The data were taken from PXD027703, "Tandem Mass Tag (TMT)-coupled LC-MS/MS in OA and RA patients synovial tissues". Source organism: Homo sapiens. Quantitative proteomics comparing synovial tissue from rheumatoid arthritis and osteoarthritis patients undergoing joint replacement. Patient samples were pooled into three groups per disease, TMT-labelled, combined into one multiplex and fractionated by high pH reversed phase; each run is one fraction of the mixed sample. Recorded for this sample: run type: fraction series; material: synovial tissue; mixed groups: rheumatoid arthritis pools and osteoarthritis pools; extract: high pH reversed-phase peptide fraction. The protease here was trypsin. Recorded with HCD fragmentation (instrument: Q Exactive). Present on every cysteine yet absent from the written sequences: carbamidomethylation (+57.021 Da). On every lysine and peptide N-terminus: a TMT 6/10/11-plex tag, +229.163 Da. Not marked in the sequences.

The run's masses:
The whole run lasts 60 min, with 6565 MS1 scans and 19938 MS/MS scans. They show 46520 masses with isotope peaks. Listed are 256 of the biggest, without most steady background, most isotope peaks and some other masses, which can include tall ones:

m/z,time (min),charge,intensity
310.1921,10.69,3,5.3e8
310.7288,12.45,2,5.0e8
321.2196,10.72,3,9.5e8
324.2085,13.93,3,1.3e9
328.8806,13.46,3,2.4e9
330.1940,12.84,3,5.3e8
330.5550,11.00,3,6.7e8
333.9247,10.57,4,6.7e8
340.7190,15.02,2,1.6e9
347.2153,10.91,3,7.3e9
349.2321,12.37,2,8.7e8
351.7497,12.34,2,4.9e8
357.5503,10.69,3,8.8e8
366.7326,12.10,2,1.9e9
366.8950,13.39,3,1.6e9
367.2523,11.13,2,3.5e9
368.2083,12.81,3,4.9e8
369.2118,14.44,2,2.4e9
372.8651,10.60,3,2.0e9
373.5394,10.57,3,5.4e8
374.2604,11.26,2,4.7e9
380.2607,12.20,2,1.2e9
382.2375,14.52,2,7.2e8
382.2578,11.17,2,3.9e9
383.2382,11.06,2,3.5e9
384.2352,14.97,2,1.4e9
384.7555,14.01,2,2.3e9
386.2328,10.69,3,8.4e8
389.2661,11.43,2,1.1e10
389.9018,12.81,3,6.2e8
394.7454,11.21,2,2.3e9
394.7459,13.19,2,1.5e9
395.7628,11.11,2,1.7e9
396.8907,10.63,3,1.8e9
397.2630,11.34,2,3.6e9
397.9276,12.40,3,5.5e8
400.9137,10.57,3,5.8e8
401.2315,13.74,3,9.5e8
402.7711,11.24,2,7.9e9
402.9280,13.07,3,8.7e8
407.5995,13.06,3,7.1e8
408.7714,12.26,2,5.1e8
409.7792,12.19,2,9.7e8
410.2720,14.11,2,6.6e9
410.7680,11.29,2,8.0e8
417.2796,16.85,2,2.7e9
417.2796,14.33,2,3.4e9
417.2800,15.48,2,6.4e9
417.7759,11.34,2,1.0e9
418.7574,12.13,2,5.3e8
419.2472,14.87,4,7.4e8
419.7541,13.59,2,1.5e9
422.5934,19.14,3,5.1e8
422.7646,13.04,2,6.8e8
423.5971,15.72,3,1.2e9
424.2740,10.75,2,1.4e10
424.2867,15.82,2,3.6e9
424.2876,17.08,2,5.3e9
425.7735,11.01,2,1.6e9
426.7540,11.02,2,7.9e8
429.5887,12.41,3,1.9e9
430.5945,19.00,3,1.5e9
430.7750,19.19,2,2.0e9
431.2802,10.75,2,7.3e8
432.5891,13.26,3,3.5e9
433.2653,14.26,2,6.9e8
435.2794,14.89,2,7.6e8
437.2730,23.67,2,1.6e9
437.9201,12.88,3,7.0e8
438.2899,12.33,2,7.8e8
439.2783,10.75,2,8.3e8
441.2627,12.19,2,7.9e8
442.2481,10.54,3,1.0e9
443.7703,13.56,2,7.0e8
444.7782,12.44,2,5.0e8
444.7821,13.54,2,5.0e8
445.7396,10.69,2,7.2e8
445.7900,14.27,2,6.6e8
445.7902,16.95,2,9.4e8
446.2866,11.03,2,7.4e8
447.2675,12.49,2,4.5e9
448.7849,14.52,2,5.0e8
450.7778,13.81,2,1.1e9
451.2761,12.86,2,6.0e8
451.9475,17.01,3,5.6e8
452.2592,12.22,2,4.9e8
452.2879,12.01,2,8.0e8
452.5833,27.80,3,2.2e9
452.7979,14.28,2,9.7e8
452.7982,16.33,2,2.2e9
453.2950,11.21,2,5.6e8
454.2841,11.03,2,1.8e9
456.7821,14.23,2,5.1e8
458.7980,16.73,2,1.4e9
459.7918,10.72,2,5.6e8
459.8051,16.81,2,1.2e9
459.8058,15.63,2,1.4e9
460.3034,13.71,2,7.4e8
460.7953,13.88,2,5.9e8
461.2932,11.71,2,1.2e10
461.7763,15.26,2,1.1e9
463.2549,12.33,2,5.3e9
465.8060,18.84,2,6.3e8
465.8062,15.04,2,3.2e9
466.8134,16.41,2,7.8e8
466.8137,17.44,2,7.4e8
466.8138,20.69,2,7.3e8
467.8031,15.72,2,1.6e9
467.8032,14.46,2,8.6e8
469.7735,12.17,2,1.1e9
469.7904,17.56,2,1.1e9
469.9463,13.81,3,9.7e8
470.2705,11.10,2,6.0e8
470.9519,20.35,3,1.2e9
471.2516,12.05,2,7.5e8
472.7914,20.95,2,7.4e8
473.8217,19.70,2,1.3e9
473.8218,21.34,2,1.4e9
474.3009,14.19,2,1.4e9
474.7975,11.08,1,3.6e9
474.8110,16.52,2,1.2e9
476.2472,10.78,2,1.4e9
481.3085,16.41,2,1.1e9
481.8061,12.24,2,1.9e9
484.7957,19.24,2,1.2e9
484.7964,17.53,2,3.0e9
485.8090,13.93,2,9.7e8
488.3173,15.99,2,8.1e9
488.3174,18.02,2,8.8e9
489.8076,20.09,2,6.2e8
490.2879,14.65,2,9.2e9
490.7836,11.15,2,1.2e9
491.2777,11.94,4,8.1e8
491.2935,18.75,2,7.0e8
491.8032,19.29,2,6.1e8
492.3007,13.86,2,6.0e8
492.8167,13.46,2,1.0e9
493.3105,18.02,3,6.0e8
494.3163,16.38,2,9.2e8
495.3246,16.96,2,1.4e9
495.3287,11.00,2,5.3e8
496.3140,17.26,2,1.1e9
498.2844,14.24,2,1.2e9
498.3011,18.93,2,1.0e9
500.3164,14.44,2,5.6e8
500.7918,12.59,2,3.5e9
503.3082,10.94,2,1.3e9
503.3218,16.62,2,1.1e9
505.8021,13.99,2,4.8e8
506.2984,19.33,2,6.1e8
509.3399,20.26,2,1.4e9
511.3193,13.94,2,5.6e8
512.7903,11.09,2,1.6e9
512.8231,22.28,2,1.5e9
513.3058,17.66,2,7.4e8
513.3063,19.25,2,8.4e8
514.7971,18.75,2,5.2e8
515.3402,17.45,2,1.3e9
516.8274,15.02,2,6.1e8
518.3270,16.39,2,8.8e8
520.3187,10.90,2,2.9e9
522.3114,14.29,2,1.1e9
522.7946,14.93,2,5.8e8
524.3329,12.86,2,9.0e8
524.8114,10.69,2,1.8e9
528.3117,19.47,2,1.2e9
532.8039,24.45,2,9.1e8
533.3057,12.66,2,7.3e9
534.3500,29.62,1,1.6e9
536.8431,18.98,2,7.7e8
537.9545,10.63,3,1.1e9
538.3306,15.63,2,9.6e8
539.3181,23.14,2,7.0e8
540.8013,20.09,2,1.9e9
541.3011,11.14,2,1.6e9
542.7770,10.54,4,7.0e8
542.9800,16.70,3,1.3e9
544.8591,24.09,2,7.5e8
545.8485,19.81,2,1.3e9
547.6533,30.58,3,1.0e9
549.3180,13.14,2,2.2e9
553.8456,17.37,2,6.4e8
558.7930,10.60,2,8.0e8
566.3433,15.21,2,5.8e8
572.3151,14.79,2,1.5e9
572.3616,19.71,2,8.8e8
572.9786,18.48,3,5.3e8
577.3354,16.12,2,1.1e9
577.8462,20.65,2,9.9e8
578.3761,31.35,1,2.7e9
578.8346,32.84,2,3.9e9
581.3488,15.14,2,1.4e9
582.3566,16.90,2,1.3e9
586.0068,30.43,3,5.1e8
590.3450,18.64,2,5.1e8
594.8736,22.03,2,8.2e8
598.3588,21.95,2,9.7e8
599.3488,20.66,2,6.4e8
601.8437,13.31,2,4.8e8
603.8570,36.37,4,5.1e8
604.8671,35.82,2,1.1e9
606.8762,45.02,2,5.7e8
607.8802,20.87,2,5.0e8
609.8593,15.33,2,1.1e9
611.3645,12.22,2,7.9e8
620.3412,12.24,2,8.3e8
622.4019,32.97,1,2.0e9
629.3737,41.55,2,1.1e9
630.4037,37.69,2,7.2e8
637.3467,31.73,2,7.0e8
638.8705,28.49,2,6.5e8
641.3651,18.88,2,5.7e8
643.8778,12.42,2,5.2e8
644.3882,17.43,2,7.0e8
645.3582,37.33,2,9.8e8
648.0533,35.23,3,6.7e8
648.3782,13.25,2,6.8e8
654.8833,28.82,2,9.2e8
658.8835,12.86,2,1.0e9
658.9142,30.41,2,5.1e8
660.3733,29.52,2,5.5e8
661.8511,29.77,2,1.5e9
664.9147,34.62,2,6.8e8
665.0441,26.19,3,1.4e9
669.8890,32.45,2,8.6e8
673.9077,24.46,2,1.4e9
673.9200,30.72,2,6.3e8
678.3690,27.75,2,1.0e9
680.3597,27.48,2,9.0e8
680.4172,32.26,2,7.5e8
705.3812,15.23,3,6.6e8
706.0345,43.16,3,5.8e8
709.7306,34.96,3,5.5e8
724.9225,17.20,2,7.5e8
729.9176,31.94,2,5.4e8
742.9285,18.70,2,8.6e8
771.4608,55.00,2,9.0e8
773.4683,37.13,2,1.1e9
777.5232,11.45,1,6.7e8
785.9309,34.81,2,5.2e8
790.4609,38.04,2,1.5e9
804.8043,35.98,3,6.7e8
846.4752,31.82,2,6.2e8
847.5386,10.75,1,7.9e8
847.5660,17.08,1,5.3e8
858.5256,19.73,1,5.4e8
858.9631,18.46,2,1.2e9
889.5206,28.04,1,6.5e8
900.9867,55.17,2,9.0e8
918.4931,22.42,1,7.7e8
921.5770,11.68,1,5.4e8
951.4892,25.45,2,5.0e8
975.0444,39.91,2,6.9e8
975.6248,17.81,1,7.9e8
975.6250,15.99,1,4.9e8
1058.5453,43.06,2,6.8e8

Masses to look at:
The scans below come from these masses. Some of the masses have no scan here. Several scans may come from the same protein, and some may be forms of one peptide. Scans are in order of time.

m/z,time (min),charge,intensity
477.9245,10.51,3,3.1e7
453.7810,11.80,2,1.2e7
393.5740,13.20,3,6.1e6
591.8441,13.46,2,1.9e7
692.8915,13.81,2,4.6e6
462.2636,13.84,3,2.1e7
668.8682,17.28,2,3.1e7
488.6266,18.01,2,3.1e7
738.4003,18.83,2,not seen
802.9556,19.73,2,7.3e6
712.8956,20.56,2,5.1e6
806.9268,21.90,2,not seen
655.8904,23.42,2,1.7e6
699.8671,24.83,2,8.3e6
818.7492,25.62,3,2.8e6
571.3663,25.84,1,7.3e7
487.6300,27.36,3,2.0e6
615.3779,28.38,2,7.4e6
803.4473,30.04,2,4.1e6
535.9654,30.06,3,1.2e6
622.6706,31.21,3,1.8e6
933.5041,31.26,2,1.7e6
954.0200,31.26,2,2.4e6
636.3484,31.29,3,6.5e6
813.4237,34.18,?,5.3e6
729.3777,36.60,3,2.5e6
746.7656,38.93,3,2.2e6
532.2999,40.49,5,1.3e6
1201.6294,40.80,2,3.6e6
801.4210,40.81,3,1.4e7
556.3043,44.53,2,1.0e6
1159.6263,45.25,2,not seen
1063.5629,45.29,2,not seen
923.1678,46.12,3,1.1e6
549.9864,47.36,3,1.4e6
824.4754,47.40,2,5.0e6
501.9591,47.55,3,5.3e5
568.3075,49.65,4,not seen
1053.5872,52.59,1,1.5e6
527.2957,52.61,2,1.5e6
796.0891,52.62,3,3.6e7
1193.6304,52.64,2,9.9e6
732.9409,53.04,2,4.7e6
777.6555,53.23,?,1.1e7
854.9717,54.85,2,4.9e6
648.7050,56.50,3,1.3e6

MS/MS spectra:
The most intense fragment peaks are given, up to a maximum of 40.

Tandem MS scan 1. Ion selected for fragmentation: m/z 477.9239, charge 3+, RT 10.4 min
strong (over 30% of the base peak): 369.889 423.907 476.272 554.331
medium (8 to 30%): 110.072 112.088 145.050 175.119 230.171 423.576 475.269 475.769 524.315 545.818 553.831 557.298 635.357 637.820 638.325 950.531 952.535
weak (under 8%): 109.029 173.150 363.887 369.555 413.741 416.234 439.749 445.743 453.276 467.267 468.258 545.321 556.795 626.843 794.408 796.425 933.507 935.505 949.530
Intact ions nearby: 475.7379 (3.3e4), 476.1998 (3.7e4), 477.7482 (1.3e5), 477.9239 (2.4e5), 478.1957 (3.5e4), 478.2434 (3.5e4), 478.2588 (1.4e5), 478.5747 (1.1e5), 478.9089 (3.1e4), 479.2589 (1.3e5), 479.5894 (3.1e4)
Hits:
1. AYSSFGGGRGSR as its M+1 isotope (35%)
Protein: Eukaryotic translation initiation factor 4H (EIF4H, Q15056), if the peptide is right
Explained peaks:
- imm. R-NH3, 112.088
- y1, 175.119
- whole tag, 230.171
- y4, 475.269
- b9++, 556.795
- b9++ isotope, 557.298
- b4, 638.325

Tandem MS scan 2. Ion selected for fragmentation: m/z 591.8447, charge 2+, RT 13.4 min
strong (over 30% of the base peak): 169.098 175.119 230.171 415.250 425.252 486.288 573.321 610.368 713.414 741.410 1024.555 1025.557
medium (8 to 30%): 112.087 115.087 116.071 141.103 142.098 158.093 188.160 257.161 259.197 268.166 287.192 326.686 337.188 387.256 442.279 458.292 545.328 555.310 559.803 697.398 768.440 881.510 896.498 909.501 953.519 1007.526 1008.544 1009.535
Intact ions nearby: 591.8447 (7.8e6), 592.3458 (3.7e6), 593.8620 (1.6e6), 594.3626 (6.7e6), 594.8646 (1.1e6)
Hits:
1. GQASPAPAVR (99%)
Protein: Hexokinase-3 (HK3, P52790)
Explained peaks:
- imm. R-NH3, 112.087
- int PA-CO, 141.103
- y1-NH3, 158.093
- int PA, 169.098
- y1, 175.119
- whole tag, 230.171
- y5++, 257.161
- a1, 259.197
- int PAV, 268.166
- b1, 287.192
- int PAPA, 337.188
- a2, 387.256
- b2, 415.250
- y4-NH3, 425.252
- y4, 442.279
- a3, 458.292
- b3, 486.288
- a4, 545.328
- b4-H2O, 555.310
- b4, 573.321
- y6, 610.368
- y7, 697.398
- a6, 713.414
- b6, 741.410
- y8, 768.440
- a8, 881.510
- y9, 896.498
- b8, 909.501

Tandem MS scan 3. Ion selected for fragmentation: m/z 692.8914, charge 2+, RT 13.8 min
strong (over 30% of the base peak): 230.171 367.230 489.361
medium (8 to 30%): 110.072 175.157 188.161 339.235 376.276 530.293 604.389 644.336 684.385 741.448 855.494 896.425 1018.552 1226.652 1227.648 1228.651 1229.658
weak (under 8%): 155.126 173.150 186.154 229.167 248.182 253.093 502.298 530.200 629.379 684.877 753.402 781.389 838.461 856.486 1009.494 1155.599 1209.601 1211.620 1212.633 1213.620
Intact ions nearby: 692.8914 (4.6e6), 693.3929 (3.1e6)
Hits:
1. HYNHDLK (99%)
Protein: Fibroleukin (FGL2, Q14314)
Explained peaks:
- imm. H, 110.072
- whole tag, 230.171
- int HD, 253.093
- a1, 339.235
- b1, 367.230
- y1, 376.276
- y2, 489.361
- a2, 502.298
- int YNHD, 530.200
- b2, 530.293
- y3, 604.389
- b3, 644.336
- precursor-NH3++, 684.385
- y4, 741.448
- a4, 753.402
- b4, 781.389
- y5-NH3, 838.461
- y5, 855.494
- b5, 896.425
- y6, 1018.552

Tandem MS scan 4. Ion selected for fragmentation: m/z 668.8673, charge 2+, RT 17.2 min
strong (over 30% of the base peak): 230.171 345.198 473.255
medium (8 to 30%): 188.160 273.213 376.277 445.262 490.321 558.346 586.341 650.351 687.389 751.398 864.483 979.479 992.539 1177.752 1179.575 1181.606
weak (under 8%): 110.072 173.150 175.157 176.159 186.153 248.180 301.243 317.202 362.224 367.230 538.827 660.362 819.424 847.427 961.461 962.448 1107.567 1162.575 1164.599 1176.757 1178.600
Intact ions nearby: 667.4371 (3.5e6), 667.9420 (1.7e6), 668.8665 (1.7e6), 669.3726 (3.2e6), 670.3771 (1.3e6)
Hits:
1. DQLTCNK (99%)
Protein: Complement C3 (C3, P01024)
Explained peaks:
- whole tag, 230.171
- a1, 317.202
- b1, 345.198
- y1, 376.277
- a2, 445.262
- b2, 473.255
- y2, 490.321
- a3, 558.346
- b3, 586.341
- y3, 650.351
- precursor-NH3++, 660.362
- b4, 687.389
- y4, 751.398
- a5, 819.424
- b5, 847.427
- y5, 864.483
- b6, 961.461
- y6, 992.539

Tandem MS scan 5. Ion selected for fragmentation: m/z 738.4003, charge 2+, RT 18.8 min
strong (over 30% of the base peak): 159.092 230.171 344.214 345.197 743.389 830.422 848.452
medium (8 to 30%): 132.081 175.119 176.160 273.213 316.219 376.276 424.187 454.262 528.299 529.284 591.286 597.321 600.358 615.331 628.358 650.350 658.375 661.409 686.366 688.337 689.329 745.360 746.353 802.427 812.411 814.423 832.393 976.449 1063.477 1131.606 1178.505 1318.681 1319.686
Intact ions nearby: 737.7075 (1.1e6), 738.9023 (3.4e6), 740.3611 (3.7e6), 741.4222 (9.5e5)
Hits:
1. DPSVPTGGCK (99%)
Protein: Aldehyde dehydrogenase family 16 member A1 (ALDH16A1, Q8IZ83)
Explained peaks:
- whole tag, 230.171
- b1, 345.197
- y1, 376.276
- b3, 529.284
- a4, 600.358
- b4, 628.358
- y4, 650.350
- y6, 848.452
- y9, 1131.606

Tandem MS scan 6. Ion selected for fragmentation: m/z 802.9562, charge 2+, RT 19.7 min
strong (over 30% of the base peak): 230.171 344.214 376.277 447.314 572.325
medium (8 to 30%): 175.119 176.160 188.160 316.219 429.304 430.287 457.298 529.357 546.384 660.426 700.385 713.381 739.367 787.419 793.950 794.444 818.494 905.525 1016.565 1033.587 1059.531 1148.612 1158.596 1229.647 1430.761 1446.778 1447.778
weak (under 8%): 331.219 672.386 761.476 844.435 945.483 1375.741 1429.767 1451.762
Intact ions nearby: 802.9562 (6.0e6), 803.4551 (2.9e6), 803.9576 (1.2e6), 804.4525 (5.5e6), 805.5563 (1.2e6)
Hits:
1. NLDQSGTNVAK (99%)
Protein: Apolipoprotein L2 (APOL2, Q9BQE5)
Explained peaks:
- whole tag, 230.171
- a1, 316.219
- b1, 344.214
- y1, 376.277
- a2, 429.304
- y2-NH3, 430.287
- y2, 447.314
- b2, 457.298
- y3-NH3, 529.357
- y3, 546.384
- b3, 572.325
- y4, 660.426
- a4, 672.386
- b4, 700.385
- y5, 761.476
- b5, 787.419
- precursor-H2O++, 793.950
- precursor-NH3++, 794.444
- y6, 818.494
- b6, 844.435
- y7, 905.525
- b7, 945.483
- y8-NH3, 1016.565
- y8, 1033.587
- b8, 1059.531
- y9, 1148.612
- b9, 1158.596

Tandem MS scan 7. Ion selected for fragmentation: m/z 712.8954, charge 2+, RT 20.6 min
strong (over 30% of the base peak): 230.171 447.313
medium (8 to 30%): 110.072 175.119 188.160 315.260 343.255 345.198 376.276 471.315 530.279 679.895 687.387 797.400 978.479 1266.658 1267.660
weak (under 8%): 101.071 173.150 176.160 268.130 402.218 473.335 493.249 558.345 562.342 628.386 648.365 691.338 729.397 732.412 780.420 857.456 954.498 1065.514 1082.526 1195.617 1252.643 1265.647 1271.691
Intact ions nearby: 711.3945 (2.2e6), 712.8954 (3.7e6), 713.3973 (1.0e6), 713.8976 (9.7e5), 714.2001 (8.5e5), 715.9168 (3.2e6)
Hits:
1. IQSSSMDAK (99%)
Protein: Engulfment and cell motility protein 1 (ELMO1, Q92556)
Explained peaks:
- imm. Q, 101.071
- whole tag, 230.171
- a1, 315.260
- b1, 343.255
- y1, 376.276
- y2, 447.313
- b2, 471.315
- b3, 558.345
- y3, 562.342
- b5, 732.412
- y5, 780.420
- b7, 978.479
- y8-NH3, 1065.514
- y8, 1082.526

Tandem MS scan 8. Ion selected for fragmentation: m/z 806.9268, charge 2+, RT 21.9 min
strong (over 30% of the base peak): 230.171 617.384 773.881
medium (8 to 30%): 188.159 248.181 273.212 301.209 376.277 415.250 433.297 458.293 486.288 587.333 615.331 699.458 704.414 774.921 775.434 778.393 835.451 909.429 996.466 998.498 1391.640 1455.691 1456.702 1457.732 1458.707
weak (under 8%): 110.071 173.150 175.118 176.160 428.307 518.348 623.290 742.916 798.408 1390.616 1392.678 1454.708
Hits:
1. ANAEYMSPSGK (99%)
Protein: Metaxin-2 (MTX2, O75431)
Explained peaks:
- whole tag, 230.171
- a1, 273.212
- b1, 301.209
- y1, 376.277
- b2, 415.250
- y2, 433.297
- a3, 458.293
- b3, 486.288
- a4, 587.333
- b4, 615.331
- y4, 617.384
- y5, 704.414
- b5, 778.393
- precursor-NH3++, 798.408
- y6, 835.451
- b6, 909.429
- b7, 996.466

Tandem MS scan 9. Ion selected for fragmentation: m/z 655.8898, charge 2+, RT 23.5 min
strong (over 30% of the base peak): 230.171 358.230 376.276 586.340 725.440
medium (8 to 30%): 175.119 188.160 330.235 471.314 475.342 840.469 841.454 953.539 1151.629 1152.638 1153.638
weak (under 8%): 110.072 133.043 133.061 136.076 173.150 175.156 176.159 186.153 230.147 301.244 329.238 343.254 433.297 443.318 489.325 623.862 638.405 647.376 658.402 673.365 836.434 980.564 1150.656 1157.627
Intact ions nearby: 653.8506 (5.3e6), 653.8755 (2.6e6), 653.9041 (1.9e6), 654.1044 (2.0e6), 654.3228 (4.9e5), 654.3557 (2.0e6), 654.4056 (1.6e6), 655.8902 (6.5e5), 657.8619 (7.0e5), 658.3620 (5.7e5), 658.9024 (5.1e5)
Hits:
1. QIN(deam)SYVK (99%)
Protein: Corticosteroid-binding globulin (SERPINA6, P08185)
Explained peaks:
- imm. Y, 136.076
- whole tag, 230.171
- a1, 330.235
- b1, 358.230
- y1, 376.276
- a2, 443.318
- b2, 471.314
- y2, 475.342
- b3, 586.340
- y3, 638.405
- precursor-NH3++, 647.376
- b4, 673.365
- y4, 725.440
- b5, 836.434
- y5, 840.469
- y6, 953.539

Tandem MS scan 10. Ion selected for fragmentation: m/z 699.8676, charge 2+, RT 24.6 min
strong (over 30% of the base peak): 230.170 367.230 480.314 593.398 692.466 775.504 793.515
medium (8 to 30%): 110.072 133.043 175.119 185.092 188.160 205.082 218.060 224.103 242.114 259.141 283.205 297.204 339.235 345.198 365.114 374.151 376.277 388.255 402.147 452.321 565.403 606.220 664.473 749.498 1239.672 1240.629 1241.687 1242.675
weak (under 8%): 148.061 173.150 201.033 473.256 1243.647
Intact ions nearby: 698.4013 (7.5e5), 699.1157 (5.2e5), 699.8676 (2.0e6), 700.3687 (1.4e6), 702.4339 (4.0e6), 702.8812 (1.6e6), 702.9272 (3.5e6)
Hits:
1. HLIVTPSGCGE (99%)
Protein: Complement C3 (C3, P01024)
Explained peaks:
- imm. H, 110.072
- imm. C(cam), 133.043
- y1, 148.061
- int PS, 185.092
- y2, 205.082
- int GC, 218.060
- int PSG-H2O, 224.103
- whole tag, 230.170
- int PSG, 242.114
- a1, 339.235
- y3, 365.114
- b1, 367.230
- b5-H2O++, 388.255
- int PSGC, 402.147
- a2, 452.321
- b2, 480.314
- a3, 565.403
- b3, 593.398
- y6, 606.220
- a4, 664.473
- b4, 692.466
- b5-H2O, 775.504
- b5, 793.515

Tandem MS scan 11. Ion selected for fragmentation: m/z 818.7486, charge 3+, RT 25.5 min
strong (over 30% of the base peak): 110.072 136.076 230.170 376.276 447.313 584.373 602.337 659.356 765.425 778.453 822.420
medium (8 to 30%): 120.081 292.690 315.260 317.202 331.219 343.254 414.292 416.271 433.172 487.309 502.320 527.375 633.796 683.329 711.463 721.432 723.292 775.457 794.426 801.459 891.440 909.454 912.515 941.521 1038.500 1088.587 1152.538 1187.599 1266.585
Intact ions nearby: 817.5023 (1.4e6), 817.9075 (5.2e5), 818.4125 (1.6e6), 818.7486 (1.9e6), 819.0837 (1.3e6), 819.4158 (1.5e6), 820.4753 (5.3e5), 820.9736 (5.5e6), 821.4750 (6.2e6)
Hits: no reliable match

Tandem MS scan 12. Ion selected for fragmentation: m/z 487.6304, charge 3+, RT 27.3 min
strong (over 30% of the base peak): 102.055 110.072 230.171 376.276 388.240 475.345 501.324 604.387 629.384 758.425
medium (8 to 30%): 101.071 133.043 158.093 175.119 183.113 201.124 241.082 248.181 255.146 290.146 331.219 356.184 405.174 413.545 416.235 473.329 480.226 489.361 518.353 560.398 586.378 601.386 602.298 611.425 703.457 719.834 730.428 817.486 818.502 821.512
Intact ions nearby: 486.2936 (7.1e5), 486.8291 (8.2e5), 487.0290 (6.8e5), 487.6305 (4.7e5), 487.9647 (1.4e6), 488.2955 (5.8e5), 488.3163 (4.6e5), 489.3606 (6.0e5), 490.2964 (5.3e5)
Hits:
1. TGLQEVEVK (99%)
Protein: Complement C3 (C3, P01024)
Explained peaks:
- imm. Q, 101.071
- imm. E, 102.055
- whole tag, 230.171
- b1, 331.219
- y1, 376.276
- b2, 388.240
- a3, 473.329
- y2, 475.345
- b3, 501.324
- y3-H2O, 586.378
- a4, 601.386
- y3, 604.387
- b4, 629.384
- y4, 703.457
- a5, 730.428
- b5, 758.425

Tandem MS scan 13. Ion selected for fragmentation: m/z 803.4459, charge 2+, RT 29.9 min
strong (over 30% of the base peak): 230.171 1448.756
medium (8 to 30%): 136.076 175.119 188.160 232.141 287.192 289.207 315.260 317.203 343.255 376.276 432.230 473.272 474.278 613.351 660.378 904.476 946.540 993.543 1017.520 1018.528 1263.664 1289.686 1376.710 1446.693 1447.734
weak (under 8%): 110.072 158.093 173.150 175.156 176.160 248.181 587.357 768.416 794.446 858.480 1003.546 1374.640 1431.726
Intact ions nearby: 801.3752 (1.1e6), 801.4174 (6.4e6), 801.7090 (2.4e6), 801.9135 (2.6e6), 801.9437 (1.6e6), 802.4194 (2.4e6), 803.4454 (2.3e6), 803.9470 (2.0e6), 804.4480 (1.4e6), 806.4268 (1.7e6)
Hits:
1. SPAQYQVVLSER (90%)
Protein: Nicotinate phosphoribosyltransferase (NAPRT, Q6XQN6)
Explained peaks:
- imm. Y, 136.076
- y1-NH3, 158.093
- y1, 175.119
- whole tag, 230.171
- a1, 289.207
- b1, 317.203
- b4, 613.351
- precursor-H2O++, 794.446
- b6, 904.476
- y8, 993.543
- b7, 1003.546
- y11, 1289.686

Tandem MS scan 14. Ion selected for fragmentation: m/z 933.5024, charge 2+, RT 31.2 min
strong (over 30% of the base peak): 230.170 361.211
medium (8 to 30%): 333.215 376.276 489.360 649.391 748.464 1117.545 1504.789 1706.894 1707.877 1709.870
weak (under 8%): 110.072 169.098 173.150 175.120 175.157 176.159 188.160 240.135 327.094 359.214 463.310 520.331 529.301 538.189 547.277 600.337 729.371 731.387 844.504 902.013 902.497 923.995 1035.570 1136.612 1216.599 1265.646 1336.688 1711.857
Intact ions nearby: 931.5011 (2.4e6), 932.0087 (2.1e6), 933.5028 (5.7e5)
Hits:
1. MPAAETTGEVCLK as its M+1 isotope (99%)
Protein: von Willebrand factor A domain-containing protein 5A (VWA5A, O00534)
Explained peaks:
- int PA, 169.098
- whole tag, 230.170
- int PAA, 240.135
- a1, 333.215
- b1, 361.211
- y1, 376.276
- y2, 489.360
- b3, 529.301
- b4, 600.337
- y3, 649.391
- b5, 729.371
- y4, 748.464
- precursor-H2O++, 923.995
- y7, 1035.570
- b9, 1117.545
- y8, 1136.612
- b10, 1216.599
- y10, 1336.688
- y12, 1504.789

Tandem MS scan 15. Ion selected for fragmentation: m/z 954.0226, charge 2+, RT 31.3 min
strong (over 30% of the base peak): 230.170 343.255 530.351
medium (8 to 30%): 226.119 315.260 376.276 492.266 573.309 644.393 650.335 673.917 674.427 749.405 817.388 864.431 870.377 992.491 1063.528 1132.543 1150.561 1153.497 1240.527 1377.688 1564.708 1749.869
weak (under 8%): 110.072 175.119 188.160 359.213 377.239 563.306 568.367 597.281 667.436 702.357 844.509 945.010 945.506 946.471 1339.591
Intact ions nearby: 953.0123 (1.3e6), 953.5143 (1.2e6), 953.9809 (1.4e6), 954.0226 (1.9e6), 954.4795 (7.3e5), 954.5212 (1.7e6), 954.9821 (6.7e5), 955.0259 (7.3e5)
Hits:
1. FDASVDQASINPGK (99%)
Protein: Hexokinase-3 (HK3, P52790)
Explained peaks:
- whole tag, 230.170
- y1, 376.276
- b1, 377.239
- b2, 492.266
- y3, 530.351
- b3, 563.306
- y4, 644.393
- b4, 650.335
- b5, 749.405
- y6, 844.509
- b6, 864.431
- precursor-H2O++, 945.010
- precursor-NH3++, 945.506
- b7, 992.491
- b8, 1063.528
- b9-H2O, 1132.543
- b9, 1150.561
- b11, 1377.688
Looks chimeric with: LPQVSPADSGEYVCR [z=2] - y1 175.119, b3 568.367, y4 597.281, b4 667.436, y7 870.377, y10 1153.497, y11 1240.527, y12 1339.591, y14 1564.708

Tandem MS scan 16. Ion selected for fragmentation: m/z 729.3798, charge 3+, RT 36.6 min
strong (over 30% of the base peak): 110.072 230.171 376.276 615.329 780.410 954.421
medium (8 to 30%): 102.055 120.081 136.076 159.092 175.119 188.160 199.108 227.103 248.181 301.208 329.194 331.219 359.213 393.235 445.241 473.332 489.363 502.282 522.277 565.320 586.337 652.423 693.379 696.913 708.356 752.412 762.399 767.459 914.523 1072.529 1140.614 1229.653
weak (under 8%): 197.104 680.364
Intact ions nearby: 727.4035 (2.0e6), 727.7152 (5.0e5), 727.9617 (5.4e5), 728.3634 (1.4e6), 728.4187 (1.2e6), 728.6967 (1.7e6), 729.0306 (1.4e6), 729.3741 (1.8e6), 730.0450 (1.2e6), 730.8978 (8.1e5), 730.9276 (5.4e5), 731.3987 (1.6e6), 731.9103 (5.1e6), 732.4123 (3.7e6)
Hits:
1. STFQSHEPEFDYLK (99%)
Protein: Serine/threonine-protein phosphatase 2A 55 kDa regulatory subunit B alpha isoform (PPP2R2A, P63151) (or a close relative)
Explained peaks:
- imm. E, 102.055
- imm. H, 110.072
- imm. F, 120.081
- imm. Y, 136.076
- int EP-CO, 199.108
- int EP, 227.103
- whole tag, 230.171
- y1, 376.276
- y2, 489.363
- b3, 565.320
- y3, 652.423
- b4, 693.379
- a5, 752.412
- b5-H2O, 762.399
- y4, 767.459
- b5, 780.410
- y5, 914.523
- y7, 1140.614

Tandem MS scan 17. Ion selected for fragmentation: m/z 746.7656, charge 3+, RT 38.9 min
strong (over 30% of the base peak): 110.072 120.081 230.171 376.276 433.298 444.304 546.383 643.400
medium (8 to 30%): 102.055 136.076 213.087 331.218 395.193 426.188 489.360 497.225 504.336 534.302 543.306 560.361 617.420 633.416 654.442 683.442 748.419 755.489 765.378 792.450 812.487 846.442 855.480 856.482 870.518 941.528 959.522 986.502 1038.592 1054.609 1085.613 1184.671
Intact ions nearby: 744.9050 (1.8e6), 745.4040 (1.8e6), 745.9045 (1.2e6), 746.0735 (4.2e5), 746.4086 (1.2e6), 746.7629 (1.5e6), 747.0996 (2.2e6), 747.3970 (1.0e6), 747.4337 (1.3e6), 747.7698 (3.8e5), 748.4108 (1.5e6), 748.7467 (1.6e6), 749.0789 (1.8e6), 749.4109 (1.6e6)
Hits:
1. TIPLTDNTVIEEHLGK (99%)
Protein: Ribosomal protein uL30-like (RPL7L1, Q6DKI1)
Explained peaks:
- imm. E, 102.055
- imm. H, 110.072
- whole tag, 230.171
- b1, 331.218
- y1, 376.276
- y2, 433.298
- b2, 444.304
- y3, 546.383
- b4, 654.442
- y4, 683.442
- b5, 755.489
- y5, 812.487
- b6, 870.518
- y6, 941.528
- y7, 1054.609
- b8, 1085.613
- b9, 1184.671

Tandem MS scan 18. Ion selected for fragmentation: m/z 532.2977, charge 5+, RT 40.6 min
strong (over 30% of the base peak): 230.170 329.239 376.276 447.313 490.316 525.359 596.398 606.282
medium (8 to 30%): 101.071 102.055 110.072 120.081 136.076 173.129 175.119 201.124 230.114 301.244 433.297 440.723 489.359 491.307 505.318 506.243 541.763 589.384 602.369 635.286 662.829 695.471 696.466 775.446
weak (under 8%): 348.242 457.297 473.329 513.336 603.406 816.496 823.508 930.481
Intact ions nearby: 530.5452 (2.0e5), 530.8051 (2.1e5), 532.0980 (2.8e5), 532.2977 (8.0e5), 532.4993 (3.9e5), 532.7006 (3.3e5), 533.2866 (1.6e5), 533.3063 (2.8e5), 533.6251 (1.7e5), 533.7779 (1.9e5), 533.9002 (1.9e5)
Hits:
1. VPVAVQGEDTVQSLTQGDGVAK as its M+1 isotope (85%)
Protein: Complement C3 (C3, P01024)
Explained peaks:
- imm. Q, 101.071
- imm. E, 102.055
- int TV-CO, 173.129
- int TV, 201.124
- int TQ, 230.114
- whole tag, 230.170
- a1, 301.244
- b1, 329.239
- y1, 376.276
- y2, 447.313
- b3, 525.359
- b4, 596.398
- y4, 603.406
- b5, 695.471
- y6, 775.446

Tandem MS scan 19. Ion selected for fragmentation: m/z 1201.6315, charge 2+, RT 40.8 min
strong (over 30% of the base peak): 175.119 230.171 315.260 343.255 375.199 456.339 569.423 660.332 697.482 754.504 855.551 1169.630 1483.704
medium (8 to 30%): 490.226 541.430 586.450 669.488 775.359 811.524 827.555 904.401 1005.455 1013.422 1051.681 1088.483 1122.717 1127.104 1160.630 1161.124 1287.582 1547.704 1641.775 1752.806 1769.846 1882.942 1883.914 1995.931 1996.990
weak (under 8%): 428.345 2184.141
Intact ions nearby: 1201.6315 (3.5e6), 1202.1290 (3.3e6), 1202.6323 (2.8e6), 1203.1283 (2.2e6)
Hits:
1. ILLQGTPVAQM(ox)TEDAVDAER (99%)
Protein: Complement C3 (C3, P01024)
Explained peaks:
- y1, 175.119
- whole tag, 230.171
- a1, 315.260
- b1, 343.255
- y3, 375.199
- a2, 428.345
- b2, 456.339
- y4, 490.226
- a3, 541.430
- b3, 569.423
- y6, 660.332
- a4, 669.488
- b4, 697.482
- b5, 754.504
- y7, 775.359
- a6, 827.555
- b6, 855.551
- y8, 904.401
- y9, 1005.455
- b8, 1051.681
- y10-CH4SO, 1088.483
- b9, 1122.717
- precursor-CH4SO++, 1169.630
- y12-CH4SO, 1287.582
- y14-CH4SO, 1483.704
- y14, 1547.704
- y16-CH4SO, 1641.775

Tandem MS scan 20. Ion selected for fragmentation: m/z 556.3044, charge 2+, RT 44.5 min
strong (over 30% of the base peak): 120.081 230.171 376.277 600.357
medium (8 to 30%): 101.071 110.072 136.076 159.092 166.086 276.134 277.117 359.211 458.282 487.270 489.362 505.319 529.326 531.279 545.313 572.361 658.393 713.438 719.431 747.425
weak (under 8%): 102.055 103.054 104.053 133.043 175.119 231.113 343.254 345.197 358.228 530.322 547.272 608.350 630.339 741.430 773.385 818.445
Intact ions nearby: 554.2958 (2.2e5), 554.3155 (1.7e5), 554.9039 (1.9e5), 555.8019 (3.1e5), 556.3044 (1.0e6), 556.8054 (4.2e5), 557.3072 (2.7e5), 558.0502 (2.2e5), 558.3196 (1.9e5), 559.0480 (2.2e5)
Hits:
1. EVAAFAQF (99%)
Protein: ATP synthase F(1) complex subunit alpha, mitochondrial (ATP5F1A, P25705)
Explained peaks:
- imm. Q, 101.071
- imm. E, 102.055
- imm. F, 120.081
- y1, 166.086
- whole tag, 230.171
- y2-H2O, 276.134
- y2-NH3, 277.117
- b1, 359.211
- b2, 458.282
- a4, 572.361
- b4, 600.357
- a5, 719.431
- b5, 747.425

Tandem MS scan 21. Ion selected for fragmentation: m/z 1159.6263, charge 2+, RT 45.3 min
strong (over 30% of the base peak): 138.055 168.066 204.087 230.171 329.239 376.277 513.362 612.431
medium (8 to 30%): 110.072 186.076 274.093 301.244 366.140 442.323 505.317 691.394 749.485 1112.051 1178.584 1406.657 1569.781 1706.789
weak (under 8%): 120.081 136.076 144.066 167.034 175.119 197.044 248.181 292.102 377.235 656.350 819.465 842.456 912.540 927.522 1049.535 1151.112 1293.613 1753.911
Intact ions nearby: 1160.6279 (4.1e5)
Hits:
1. VIAVHYLDETEQWEK (99%)
Protein: Complement C3 (C3, P01024)
Explained peaks:
- imm. H, 110.072
- imm. Y, 136.076
- whole tag, 230.171
- a1, 301.244
- b1, 329.239
- y1, 376.277
- b2, 442.323
- y2, 505.317
- b3, 513.362
- b4, 612.431
- y3, 691.394
- b5, 749.485
- y4, 819.465
- b6, 912.540
- y6, 1049.535
- precursor-NH3++, 1151.112
- y7, 1178.584
- y8, 1293.613
- y10, 1569.781
- y11, 1706.789

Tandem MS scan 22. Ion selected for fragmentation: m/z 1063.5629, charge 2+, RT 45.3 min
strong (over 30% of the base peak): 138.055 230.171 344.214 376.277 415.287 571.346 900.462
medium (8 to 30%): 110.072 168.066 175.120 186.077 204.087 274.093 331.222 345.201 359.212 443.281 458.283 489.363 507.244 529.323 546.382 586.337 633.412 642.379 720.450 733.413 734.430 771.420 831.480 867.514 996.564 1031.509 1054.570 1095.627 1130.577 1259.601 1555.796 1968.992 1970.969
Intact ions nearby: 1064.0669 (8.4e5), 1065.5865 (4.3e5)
Hits:
1. NVQAEEMVEFSSGLK (99%)
Protein: ATP synthase F(1) complex subunit alpha, mitochondrial (ATP5F1A, P25705)
Explained peaks:
- whole tag, 230.171
- b1, 344.214
- y1, 376.277
- a2, 415.287
- b2, 443.281
- y2, 489.363
- y3, 546.382
- b3, 571.346
- y4, 633.412
- b4, 642.379
- y5, 720.450
- b5, 771.420
- y6, 867.514
- b6, 900.462
- y7, 996.564
- b7, 1031.509
- precursor-H2O++, 1054.570
- y8, 1095.627
- b8, 1130.577
- b9, 1259.601
- y12, 1555.796

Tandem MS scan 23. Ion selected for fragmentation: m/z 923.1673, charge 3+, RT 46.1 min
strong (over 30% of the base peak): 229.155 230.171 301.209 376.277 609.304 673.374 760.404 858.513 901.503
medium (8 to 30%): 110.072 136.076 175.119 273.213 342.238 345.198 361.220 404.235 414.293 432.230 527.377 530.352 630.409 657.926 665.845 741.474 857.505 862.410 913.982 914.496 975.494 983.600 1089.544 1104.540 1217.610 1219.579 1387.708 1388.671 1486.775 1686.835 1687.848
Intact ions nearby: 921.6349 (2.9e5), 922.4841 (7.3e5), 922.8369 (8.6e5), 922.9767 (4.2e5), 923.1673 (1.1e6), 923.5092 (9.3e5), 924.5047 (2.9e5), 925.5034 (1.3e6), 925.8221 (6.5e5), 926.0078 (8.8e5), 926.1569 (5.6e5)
Hits:
1. QDSLSSQNQLGVLPLSWDIPELV (90%)
Protein: Complement C3 (C3, P01024)
Explained peaks:
- whole tag, 230.171
- b4, 673.374
- b5, 760.404
- b7, 975.494
- b8, 1089.544
- b9, 1217.610
- b11, 1387.708
- b12, 1486.775

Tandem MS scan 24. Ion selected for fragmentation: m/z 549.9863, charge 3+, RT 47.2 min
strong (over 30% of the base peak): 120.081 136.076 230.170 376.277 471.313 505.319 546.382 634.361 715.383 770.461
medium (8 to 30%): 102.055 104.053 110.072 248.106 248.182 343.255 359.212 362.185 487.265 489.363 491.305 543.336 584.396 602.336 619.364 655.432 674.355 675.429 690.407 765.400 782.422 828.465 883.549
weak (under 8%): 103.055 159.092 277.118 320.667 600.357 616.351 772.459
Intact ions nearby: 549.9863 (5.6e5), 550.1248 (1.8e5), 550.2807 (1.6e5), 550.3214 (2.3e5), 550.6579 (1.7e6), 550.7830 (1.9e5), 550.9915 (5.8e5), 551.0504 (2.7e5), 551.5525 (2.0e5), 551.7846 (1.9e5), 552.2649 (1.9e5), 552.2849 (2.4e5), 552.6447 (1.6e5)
Hits:
1. IQIADLMEEK (99%)
Protein: Gamma-interferon-inducible protein 16 (IFI16, Q16666) (or a close relative)
Explained peaks:
- imm. E, 102.055
- imm. M, 104.053
- whole tag, 230.170
- b1, 343.255
- y1, 376.277
- b2, 471.313
- y2, 505.319
- b3, 584.396
- y3-H2O, 616.351
- y3, 634.361
- b4, 655.432
- y4, 765.400
- b5, 770.461
- b6, 883.549

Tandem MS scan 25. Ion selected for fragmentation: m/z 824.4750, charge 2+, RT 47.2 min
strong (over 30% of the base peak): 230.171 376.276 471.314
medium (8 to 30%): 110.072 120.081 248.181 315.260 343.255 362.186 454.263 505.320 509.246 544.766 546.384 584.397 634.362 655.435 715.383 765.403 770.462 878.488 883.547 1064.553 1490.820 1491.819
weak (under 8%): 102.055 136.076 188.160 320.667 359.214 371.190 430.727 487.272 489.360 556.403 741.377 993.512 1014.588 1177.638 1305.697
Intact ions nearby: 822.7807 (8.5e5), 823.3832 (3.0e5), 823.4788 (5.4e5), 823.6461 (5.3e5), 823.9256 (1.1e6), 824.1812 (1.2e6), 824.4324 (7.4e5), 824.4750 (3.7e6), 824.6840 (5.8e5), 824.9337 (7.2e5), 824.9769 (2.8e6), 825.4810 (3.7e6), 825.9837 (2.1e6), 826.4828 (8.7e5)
Same neutral mass as scan 24, at another charge and at about the same time. Recurring here: scan 24's b3, b4, b5, b6, y1, y2, y3 and y4.
Hits:
1. IQIADLMEEK (99%)
Protein: Gamma-interferon-inducible protein 16 (IFI16, Q16666) (or a close relative)
Explained peaks:
- imm. E, 102.055
- whole tag, 230.171
- a1, 315.260
- b1, 343.255
- y1, 376.276
- b2, 471.314
- y2, 505.320
- a3, 556.403
- b3, 584.397
- y3, 634.362
- b4, 655.435
- y4, 765.403
- b5, 770.462
- y5, 878.488
- b6, 883.547
- y6, 993.512
- b7, 1014.588
- y7, 1064.553
- y8, 1177.638
- y9, 1305.697

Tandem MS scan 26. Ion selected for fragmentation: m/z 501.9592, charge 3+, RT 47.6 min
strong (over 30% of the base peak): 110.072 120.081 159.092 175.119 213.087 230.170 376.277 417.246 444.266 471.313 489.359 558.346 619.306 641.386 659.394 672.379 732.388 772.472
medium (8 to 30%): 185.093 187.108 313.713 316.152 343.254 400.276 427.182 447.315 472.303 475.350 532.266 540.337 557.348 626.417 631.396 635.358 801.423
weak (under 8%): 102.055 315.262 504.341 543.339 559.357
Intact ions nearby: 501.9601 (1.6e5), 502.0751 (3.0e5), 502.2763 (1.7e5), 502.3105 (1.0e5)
Hits:
1. IGASTLLSDIER (99%)
Protein: Deoxyribose-phosphate aldolase (DERA, Q9Y315)
Explained peaks:
- imm. E, 102.055
- y1, 175.119
- whole tag, 230.170
- a1, 315.262
- int LSD, 316.152
- b1, 343.254
- b2, 400.276
- y3, 417.246
- b3, 471.313
- y4, 532.266
- b4-H2O, 540.337
- b4, 558.346
- y5, 619.306
- a5, 631.396
- b5-H2O, 641.386
- b5, 659.394
- y6, 732.388
- b6, 772.472

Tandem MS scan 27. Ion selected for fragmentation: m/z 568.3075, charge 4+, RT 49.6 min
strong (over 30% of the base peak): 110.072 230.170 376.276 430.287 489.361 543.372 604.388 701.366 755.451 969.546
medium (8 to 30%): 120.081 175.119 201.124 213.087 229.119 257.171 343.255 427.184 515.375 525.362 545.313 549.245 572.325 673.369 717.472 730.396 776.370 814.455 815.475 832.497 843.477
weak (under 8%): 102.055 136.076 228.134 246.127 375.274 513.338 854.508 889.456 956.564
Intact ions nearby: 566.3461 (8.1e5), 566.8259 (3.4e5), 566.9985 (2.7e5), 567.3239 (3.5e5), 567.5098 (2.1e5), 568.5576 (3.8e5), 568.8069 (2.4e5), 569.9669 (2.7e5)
Hits:
1. TVDAGGLIHCIEDFHK (99%)
Protein: Lipoma-preferred partner (LPP, Q93052)
Explained peaks:
- imm. E, 102.055
- imm. H, 110.072
- imm. F, 120.081
- int GGL, 228.134
- whole tag, 230.170
- y2++, 257.171
- y1, 376.276
- b2, 430.287
- y2, 513.338
- b3, 545.313
- b5, 673.369
- b6, 730.396
- b7, 843.477
- b8, 956.564

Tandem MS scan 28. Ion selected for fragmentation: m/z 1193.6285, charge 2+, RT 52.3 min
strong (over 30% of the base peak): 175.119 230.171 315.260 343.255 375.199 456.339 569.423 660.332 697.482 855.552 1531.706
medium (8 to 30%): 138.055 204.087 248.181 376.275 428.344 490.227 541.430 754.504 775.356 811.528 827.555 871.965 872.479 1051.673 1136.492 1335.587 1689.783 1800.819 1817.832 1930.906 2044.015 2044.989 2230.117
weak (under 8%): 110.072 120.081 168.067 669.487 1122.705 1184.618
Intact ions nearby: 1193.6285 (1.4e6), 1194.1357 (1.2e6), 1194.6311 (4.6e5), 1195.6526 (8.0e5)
Relative to scan 19, this peptide measures about 16.01 Da lighter. The peaks in common include that scan's b6, b8, b9, y1, y3, y4, y6 and y7. Shifted by that mass: that scan's y14 to 1531.706.
Hits:
1. ILLQGTPVAQMTEDAVDAER (99%)
Protein: Complement C3 (C3, P01024)
Explained peaks:
- y1, 175.119
- whole tag, 230.171
- a1, 315.260
- b1, 343.255
- y3, 375.199
- a2, 428.344
- b2, 456.339
- y4, 490.227
- a3, 541.430
- b3, 569.423
- y6, 660.332
- a4, 669.487
- b4, 697.482
- b5, 754.504
- y7, 775.356
- a6, 827.555
- b6, 855.552
- b8, 1051.673
- b9, 1122.705
- y10, 1136.492
- precursor-H2O++, 1184.618
- y12, 1335.587
- y14, 1531.706
- y16, 1689.783
- y17-NH3, 1800.819
- y17, 1817.832
- y18, 1930.906
- y19, 2044.015

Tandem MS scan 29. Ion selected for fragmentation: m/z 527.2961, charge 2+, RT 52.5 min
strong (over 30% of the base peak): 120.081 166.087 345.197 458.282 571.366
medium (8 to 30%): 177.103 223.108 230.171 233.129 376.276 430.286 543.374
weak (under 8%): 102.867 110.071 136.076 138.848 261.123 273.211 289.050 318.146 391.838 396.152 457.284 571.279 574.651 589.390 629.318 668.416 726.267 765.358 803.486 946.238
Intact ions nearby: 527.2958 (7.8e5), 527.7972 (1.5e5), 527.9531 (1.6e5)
Hits:
1. DLLPYGF (98%)
Protein: U5 small nuclear ribonucleoprotein 200 kDa helicase (SNRNP200, O75643)
Explained peaks:
- imm. F, 120.081
- imm. Y, 136.076
- y1, 166.087
- y2, 223.108
- whole tag, 230.171
- int PY-CO, 233.129
- int PY, 261.123
- int PYG, 318.146
- b1, 345.197
- a2, 430.286
- b2, 458.282
- a3, 543.374
- b3, 571.366
- b4, 668.416

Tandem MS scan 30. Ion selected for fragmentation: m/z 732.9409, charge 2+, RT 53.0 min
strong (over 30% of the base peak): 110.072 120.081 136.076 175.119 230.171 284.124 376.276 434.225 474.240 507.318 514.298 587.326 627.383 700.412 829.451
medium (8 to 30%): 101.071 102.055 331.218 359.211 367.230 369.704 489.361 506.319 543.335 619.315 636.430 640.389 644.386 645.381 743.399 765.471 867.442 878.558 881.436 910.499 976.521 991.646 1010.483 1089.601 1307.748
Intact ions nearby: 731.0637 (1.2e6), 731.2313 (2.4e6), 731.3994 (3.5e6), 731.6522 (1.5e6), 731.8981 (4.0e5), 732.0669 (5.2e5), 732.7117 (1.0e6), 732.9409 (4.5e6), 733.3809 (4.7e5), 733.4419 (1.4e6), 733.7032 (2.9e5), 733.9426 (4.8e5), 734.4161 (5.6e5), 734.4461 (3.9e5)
Hits:
1. EDILEFIK (99%)
Protein: Cullin-5 (CUL5, Q93034)
Explained peaks:
- imm. E, 102.055
- imm. F, 120.081
- whole tag, 230.171
- a1, 331.218
- b1, 359.211
- y1, 376.276
- b2, 474.240
- y2, 489.361
- b3, 587.326
- y3, 636.430
- b4, 700.412
- y4, 765.471
- b5, 829.451
- y5, 878.558
- b6, 976.521
- y6, 991.646
- b7, 1089.601

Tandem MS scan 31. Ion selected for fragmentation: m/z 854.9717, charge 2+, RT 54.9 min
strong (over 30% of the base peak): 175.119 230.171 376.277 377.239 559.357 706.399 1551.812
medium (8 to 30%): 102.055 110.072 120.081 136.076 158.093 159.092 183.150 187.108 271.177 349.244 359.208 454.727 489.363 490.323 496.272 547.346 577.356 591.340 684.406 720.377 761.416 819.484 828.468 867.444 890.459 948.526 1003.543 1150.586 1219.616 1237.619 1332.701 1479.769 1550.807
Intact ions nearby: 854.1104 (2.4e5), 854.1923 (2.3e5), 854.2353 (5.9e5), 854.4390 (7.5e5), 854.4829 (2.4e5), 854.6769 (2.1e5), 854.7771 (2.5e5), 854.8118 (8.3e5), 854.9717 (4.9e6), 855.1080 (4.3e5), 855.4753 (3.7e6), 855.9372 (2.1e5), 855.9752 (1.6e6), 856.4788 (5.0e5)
Hits:
1. FLSEIESDSLALR (99%)
Protein: Hexokinase-3 (HK3, P52790)
Explained peaks:
- imm. E, 102.055
- imm. F, 120.081
- y1-NH3, 158.093
- y1, 175.119
- whole tag, 230.171
- y2-NH3, 271.177
- a1, 349.244
- b1, 377.239
- b2, 490.323
- y5, 559.357
- b3, 577.356
- b4, 706.399
- y7, 761.416
- b5, 819.484
- y8, 890.459
- b6, 948.526
- y9, 1003.543
- b8, 1150.586
- y11, 1219.616
- b9, 1237.619
- y12, 1332.701

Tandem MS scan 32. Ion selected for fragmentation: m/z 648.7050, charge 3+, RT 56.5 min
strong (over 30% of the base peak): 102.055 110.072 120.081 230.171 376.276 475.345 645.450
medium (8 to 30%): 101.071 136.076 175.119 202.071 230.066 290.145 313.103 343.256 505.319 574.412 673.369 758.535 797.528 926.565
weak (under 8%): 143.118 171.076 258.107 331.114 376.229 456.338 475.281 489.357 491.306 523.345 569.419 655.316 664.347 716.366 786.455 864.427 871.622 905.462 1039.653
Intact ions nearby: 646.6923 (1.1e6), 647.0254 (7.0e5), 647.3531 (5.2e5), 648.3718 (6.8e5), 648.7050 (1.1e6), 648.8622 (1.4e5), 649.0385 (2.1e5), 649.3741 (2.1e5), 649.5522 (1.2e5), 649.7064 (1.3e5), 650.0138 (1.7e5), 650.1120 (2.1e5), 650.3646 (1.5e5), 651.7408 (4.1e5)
Hits:
1. LIILDEIHLLHDDR (75%)
Protein: U5 small nuclear ribonucleoprotein 200 kDa helicase (SNRNP200, O75643), if the peptide is right
Explained peaks:
- imm. E, 102.055
- imm. H, 110.072
- y1, 175.119
- whole tag, 230.171
- y2, 290.145
- b1, 343.256
- b2, 456.338
- b3, 569.419
- y5, 655.316
- b5, 797.528
- y7, 905.462
- b6, 926.565
- b7, 1039.653

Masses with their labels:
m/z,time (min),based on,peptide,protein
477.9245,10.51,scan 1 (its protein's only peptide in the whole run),AYSSFGGGRGSR as its M+1 isotope (only a guess),"EIF4H, if the peptide is right (rests on one peptide)"
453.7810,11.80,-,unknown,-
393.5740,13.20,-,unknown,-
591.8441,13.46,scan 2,GQASPAPAVR,HK3
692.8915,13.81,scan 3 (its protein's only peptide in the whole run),HYNHDLK,FGL2 (rests on one peptide)
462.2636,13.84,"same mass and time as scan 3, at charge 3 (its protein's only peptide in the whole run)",HYNHDLK,FGL2 (rests on one peptide)
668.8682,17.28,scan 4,DQLTCNK,C3
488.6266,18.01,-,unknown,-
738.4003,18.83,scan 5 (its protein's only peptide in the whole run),DPSVPTGGCK,ALDH16A1 (rests on one peptide)
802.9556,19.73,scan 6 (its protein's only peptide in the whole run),NLDQSGTNVAK,APOL2 (rests on one peptide)
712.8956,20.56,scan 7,IQSSSMDAK,ELMO1
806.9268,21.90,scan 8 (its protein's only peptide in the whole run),ANAEYMSPSGK,MTX2 (rests on one peptide)
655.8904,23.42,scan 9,QIN(deam)SYVK,SERPINA6
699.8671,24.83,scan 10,HLIVTPSGCGE,C3
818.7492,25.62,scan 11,unknown,-
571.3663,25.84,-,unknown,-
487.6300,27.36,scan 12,TGLQEVEVK,C3
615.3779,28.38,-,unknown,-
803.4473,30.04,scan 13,SPAQYQVVLSER,NAPRT
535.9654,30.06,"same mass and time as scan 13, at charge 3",SPAQYQVVLSER,NAPRT
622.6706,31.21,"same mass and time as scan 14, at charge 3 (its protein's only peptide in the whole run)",MPAAETTGEVCLK as its M+1 isotope,VWA5A (rests on one peptide)
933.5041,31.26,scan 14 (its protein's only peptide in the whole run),MPAAETTGEVCLK as its M+1 isotope,VWA5A (rests on one peptide)
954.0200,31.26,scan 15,FDASVDQASINPGK,HK3
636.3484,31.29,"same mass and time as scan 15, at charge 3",FDASVDQASINPGK,HK3
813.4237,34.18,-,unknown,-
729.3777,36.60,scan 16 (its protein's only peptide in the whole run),STFQSHEPEFDYLK,PPP2R2A (or a close relative) (rests on one peptide)
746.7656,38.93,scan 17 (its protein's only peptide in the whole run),TIPLTDNTVIEEHLGK,RPL7L1 (rests on one peptide)
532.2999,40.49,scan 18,VPVAVQGEDTVQSLTQGDGVAK as its M+1 isotope,C3
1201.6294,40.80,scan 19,ILLQGTPVAQM(ox)TEDAVDAER,C3
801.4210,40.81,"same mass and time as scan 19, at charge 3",ILLQGTPVAQM(ox)TEDAVDAER,C3
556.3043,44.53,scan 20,EVAAFAQF,ATP5F1A
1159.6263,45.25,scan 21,VIAVHYLDETEQWEK,C3
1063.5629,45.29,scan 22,NVQAEEMVEFSSGLK,ATP5F1A
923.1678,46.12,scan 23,QDSLSSQNQLGVLPLSWDIPELV,C3
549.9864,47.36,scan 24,IQIADLMEEK,IFI16 (or a close relative)
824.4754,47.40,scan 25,IQIADLMEEK,IFI16 (or a close relative)
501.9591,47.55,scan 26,IGASTLLSDIER,DERA
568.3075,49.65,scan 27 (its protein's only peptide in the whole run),TVDAGGLIHCIEDFHK,LPP (rests on one peptide)
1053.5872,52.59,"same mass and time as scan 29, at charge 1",DLLPYGF,SNRNP200
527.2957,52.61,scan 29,DLLPYGF,SNRNP200
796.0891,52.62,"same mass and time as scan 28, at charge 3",ILLQGTPVAQMTEDAVDAER,C3
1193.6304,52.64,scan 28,ILLQGTPVAQMTEDAVDAER,C3
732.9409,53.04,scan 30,EDILEFIK,CUL5
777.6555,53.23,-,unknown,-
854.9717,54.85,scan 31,FLSEIESDSLALR,HK3
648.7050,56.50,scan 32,LIILDEIHLLHDDR (uncertain),"SNRNP200, if the peptide is right"

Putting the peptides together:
- Scans 2, 15 and 31: 3 peptides of Hexokinase-3 (HK3, P52790). These scans cover residues 64-73, 731-744 and 792-804 of its 923 residues.
- Scans 4, 10, 12, 18, 19, 21, 23 and 28: 7 peptides of Complement C3 (C3, P01024). These scans cover residues 177-199, 387-408, 905-913, 980-999, 1002-1012, 1022-1036 and 1354-1360 of its 1663 residues.
- Scans 20 and 22: 2 peptides of ATP synthase F(1) complex subunit alpha, mitochondrial (ATP5F1A, P25705). These scans cover residues 89-103 and 442-449 of its 553 residues.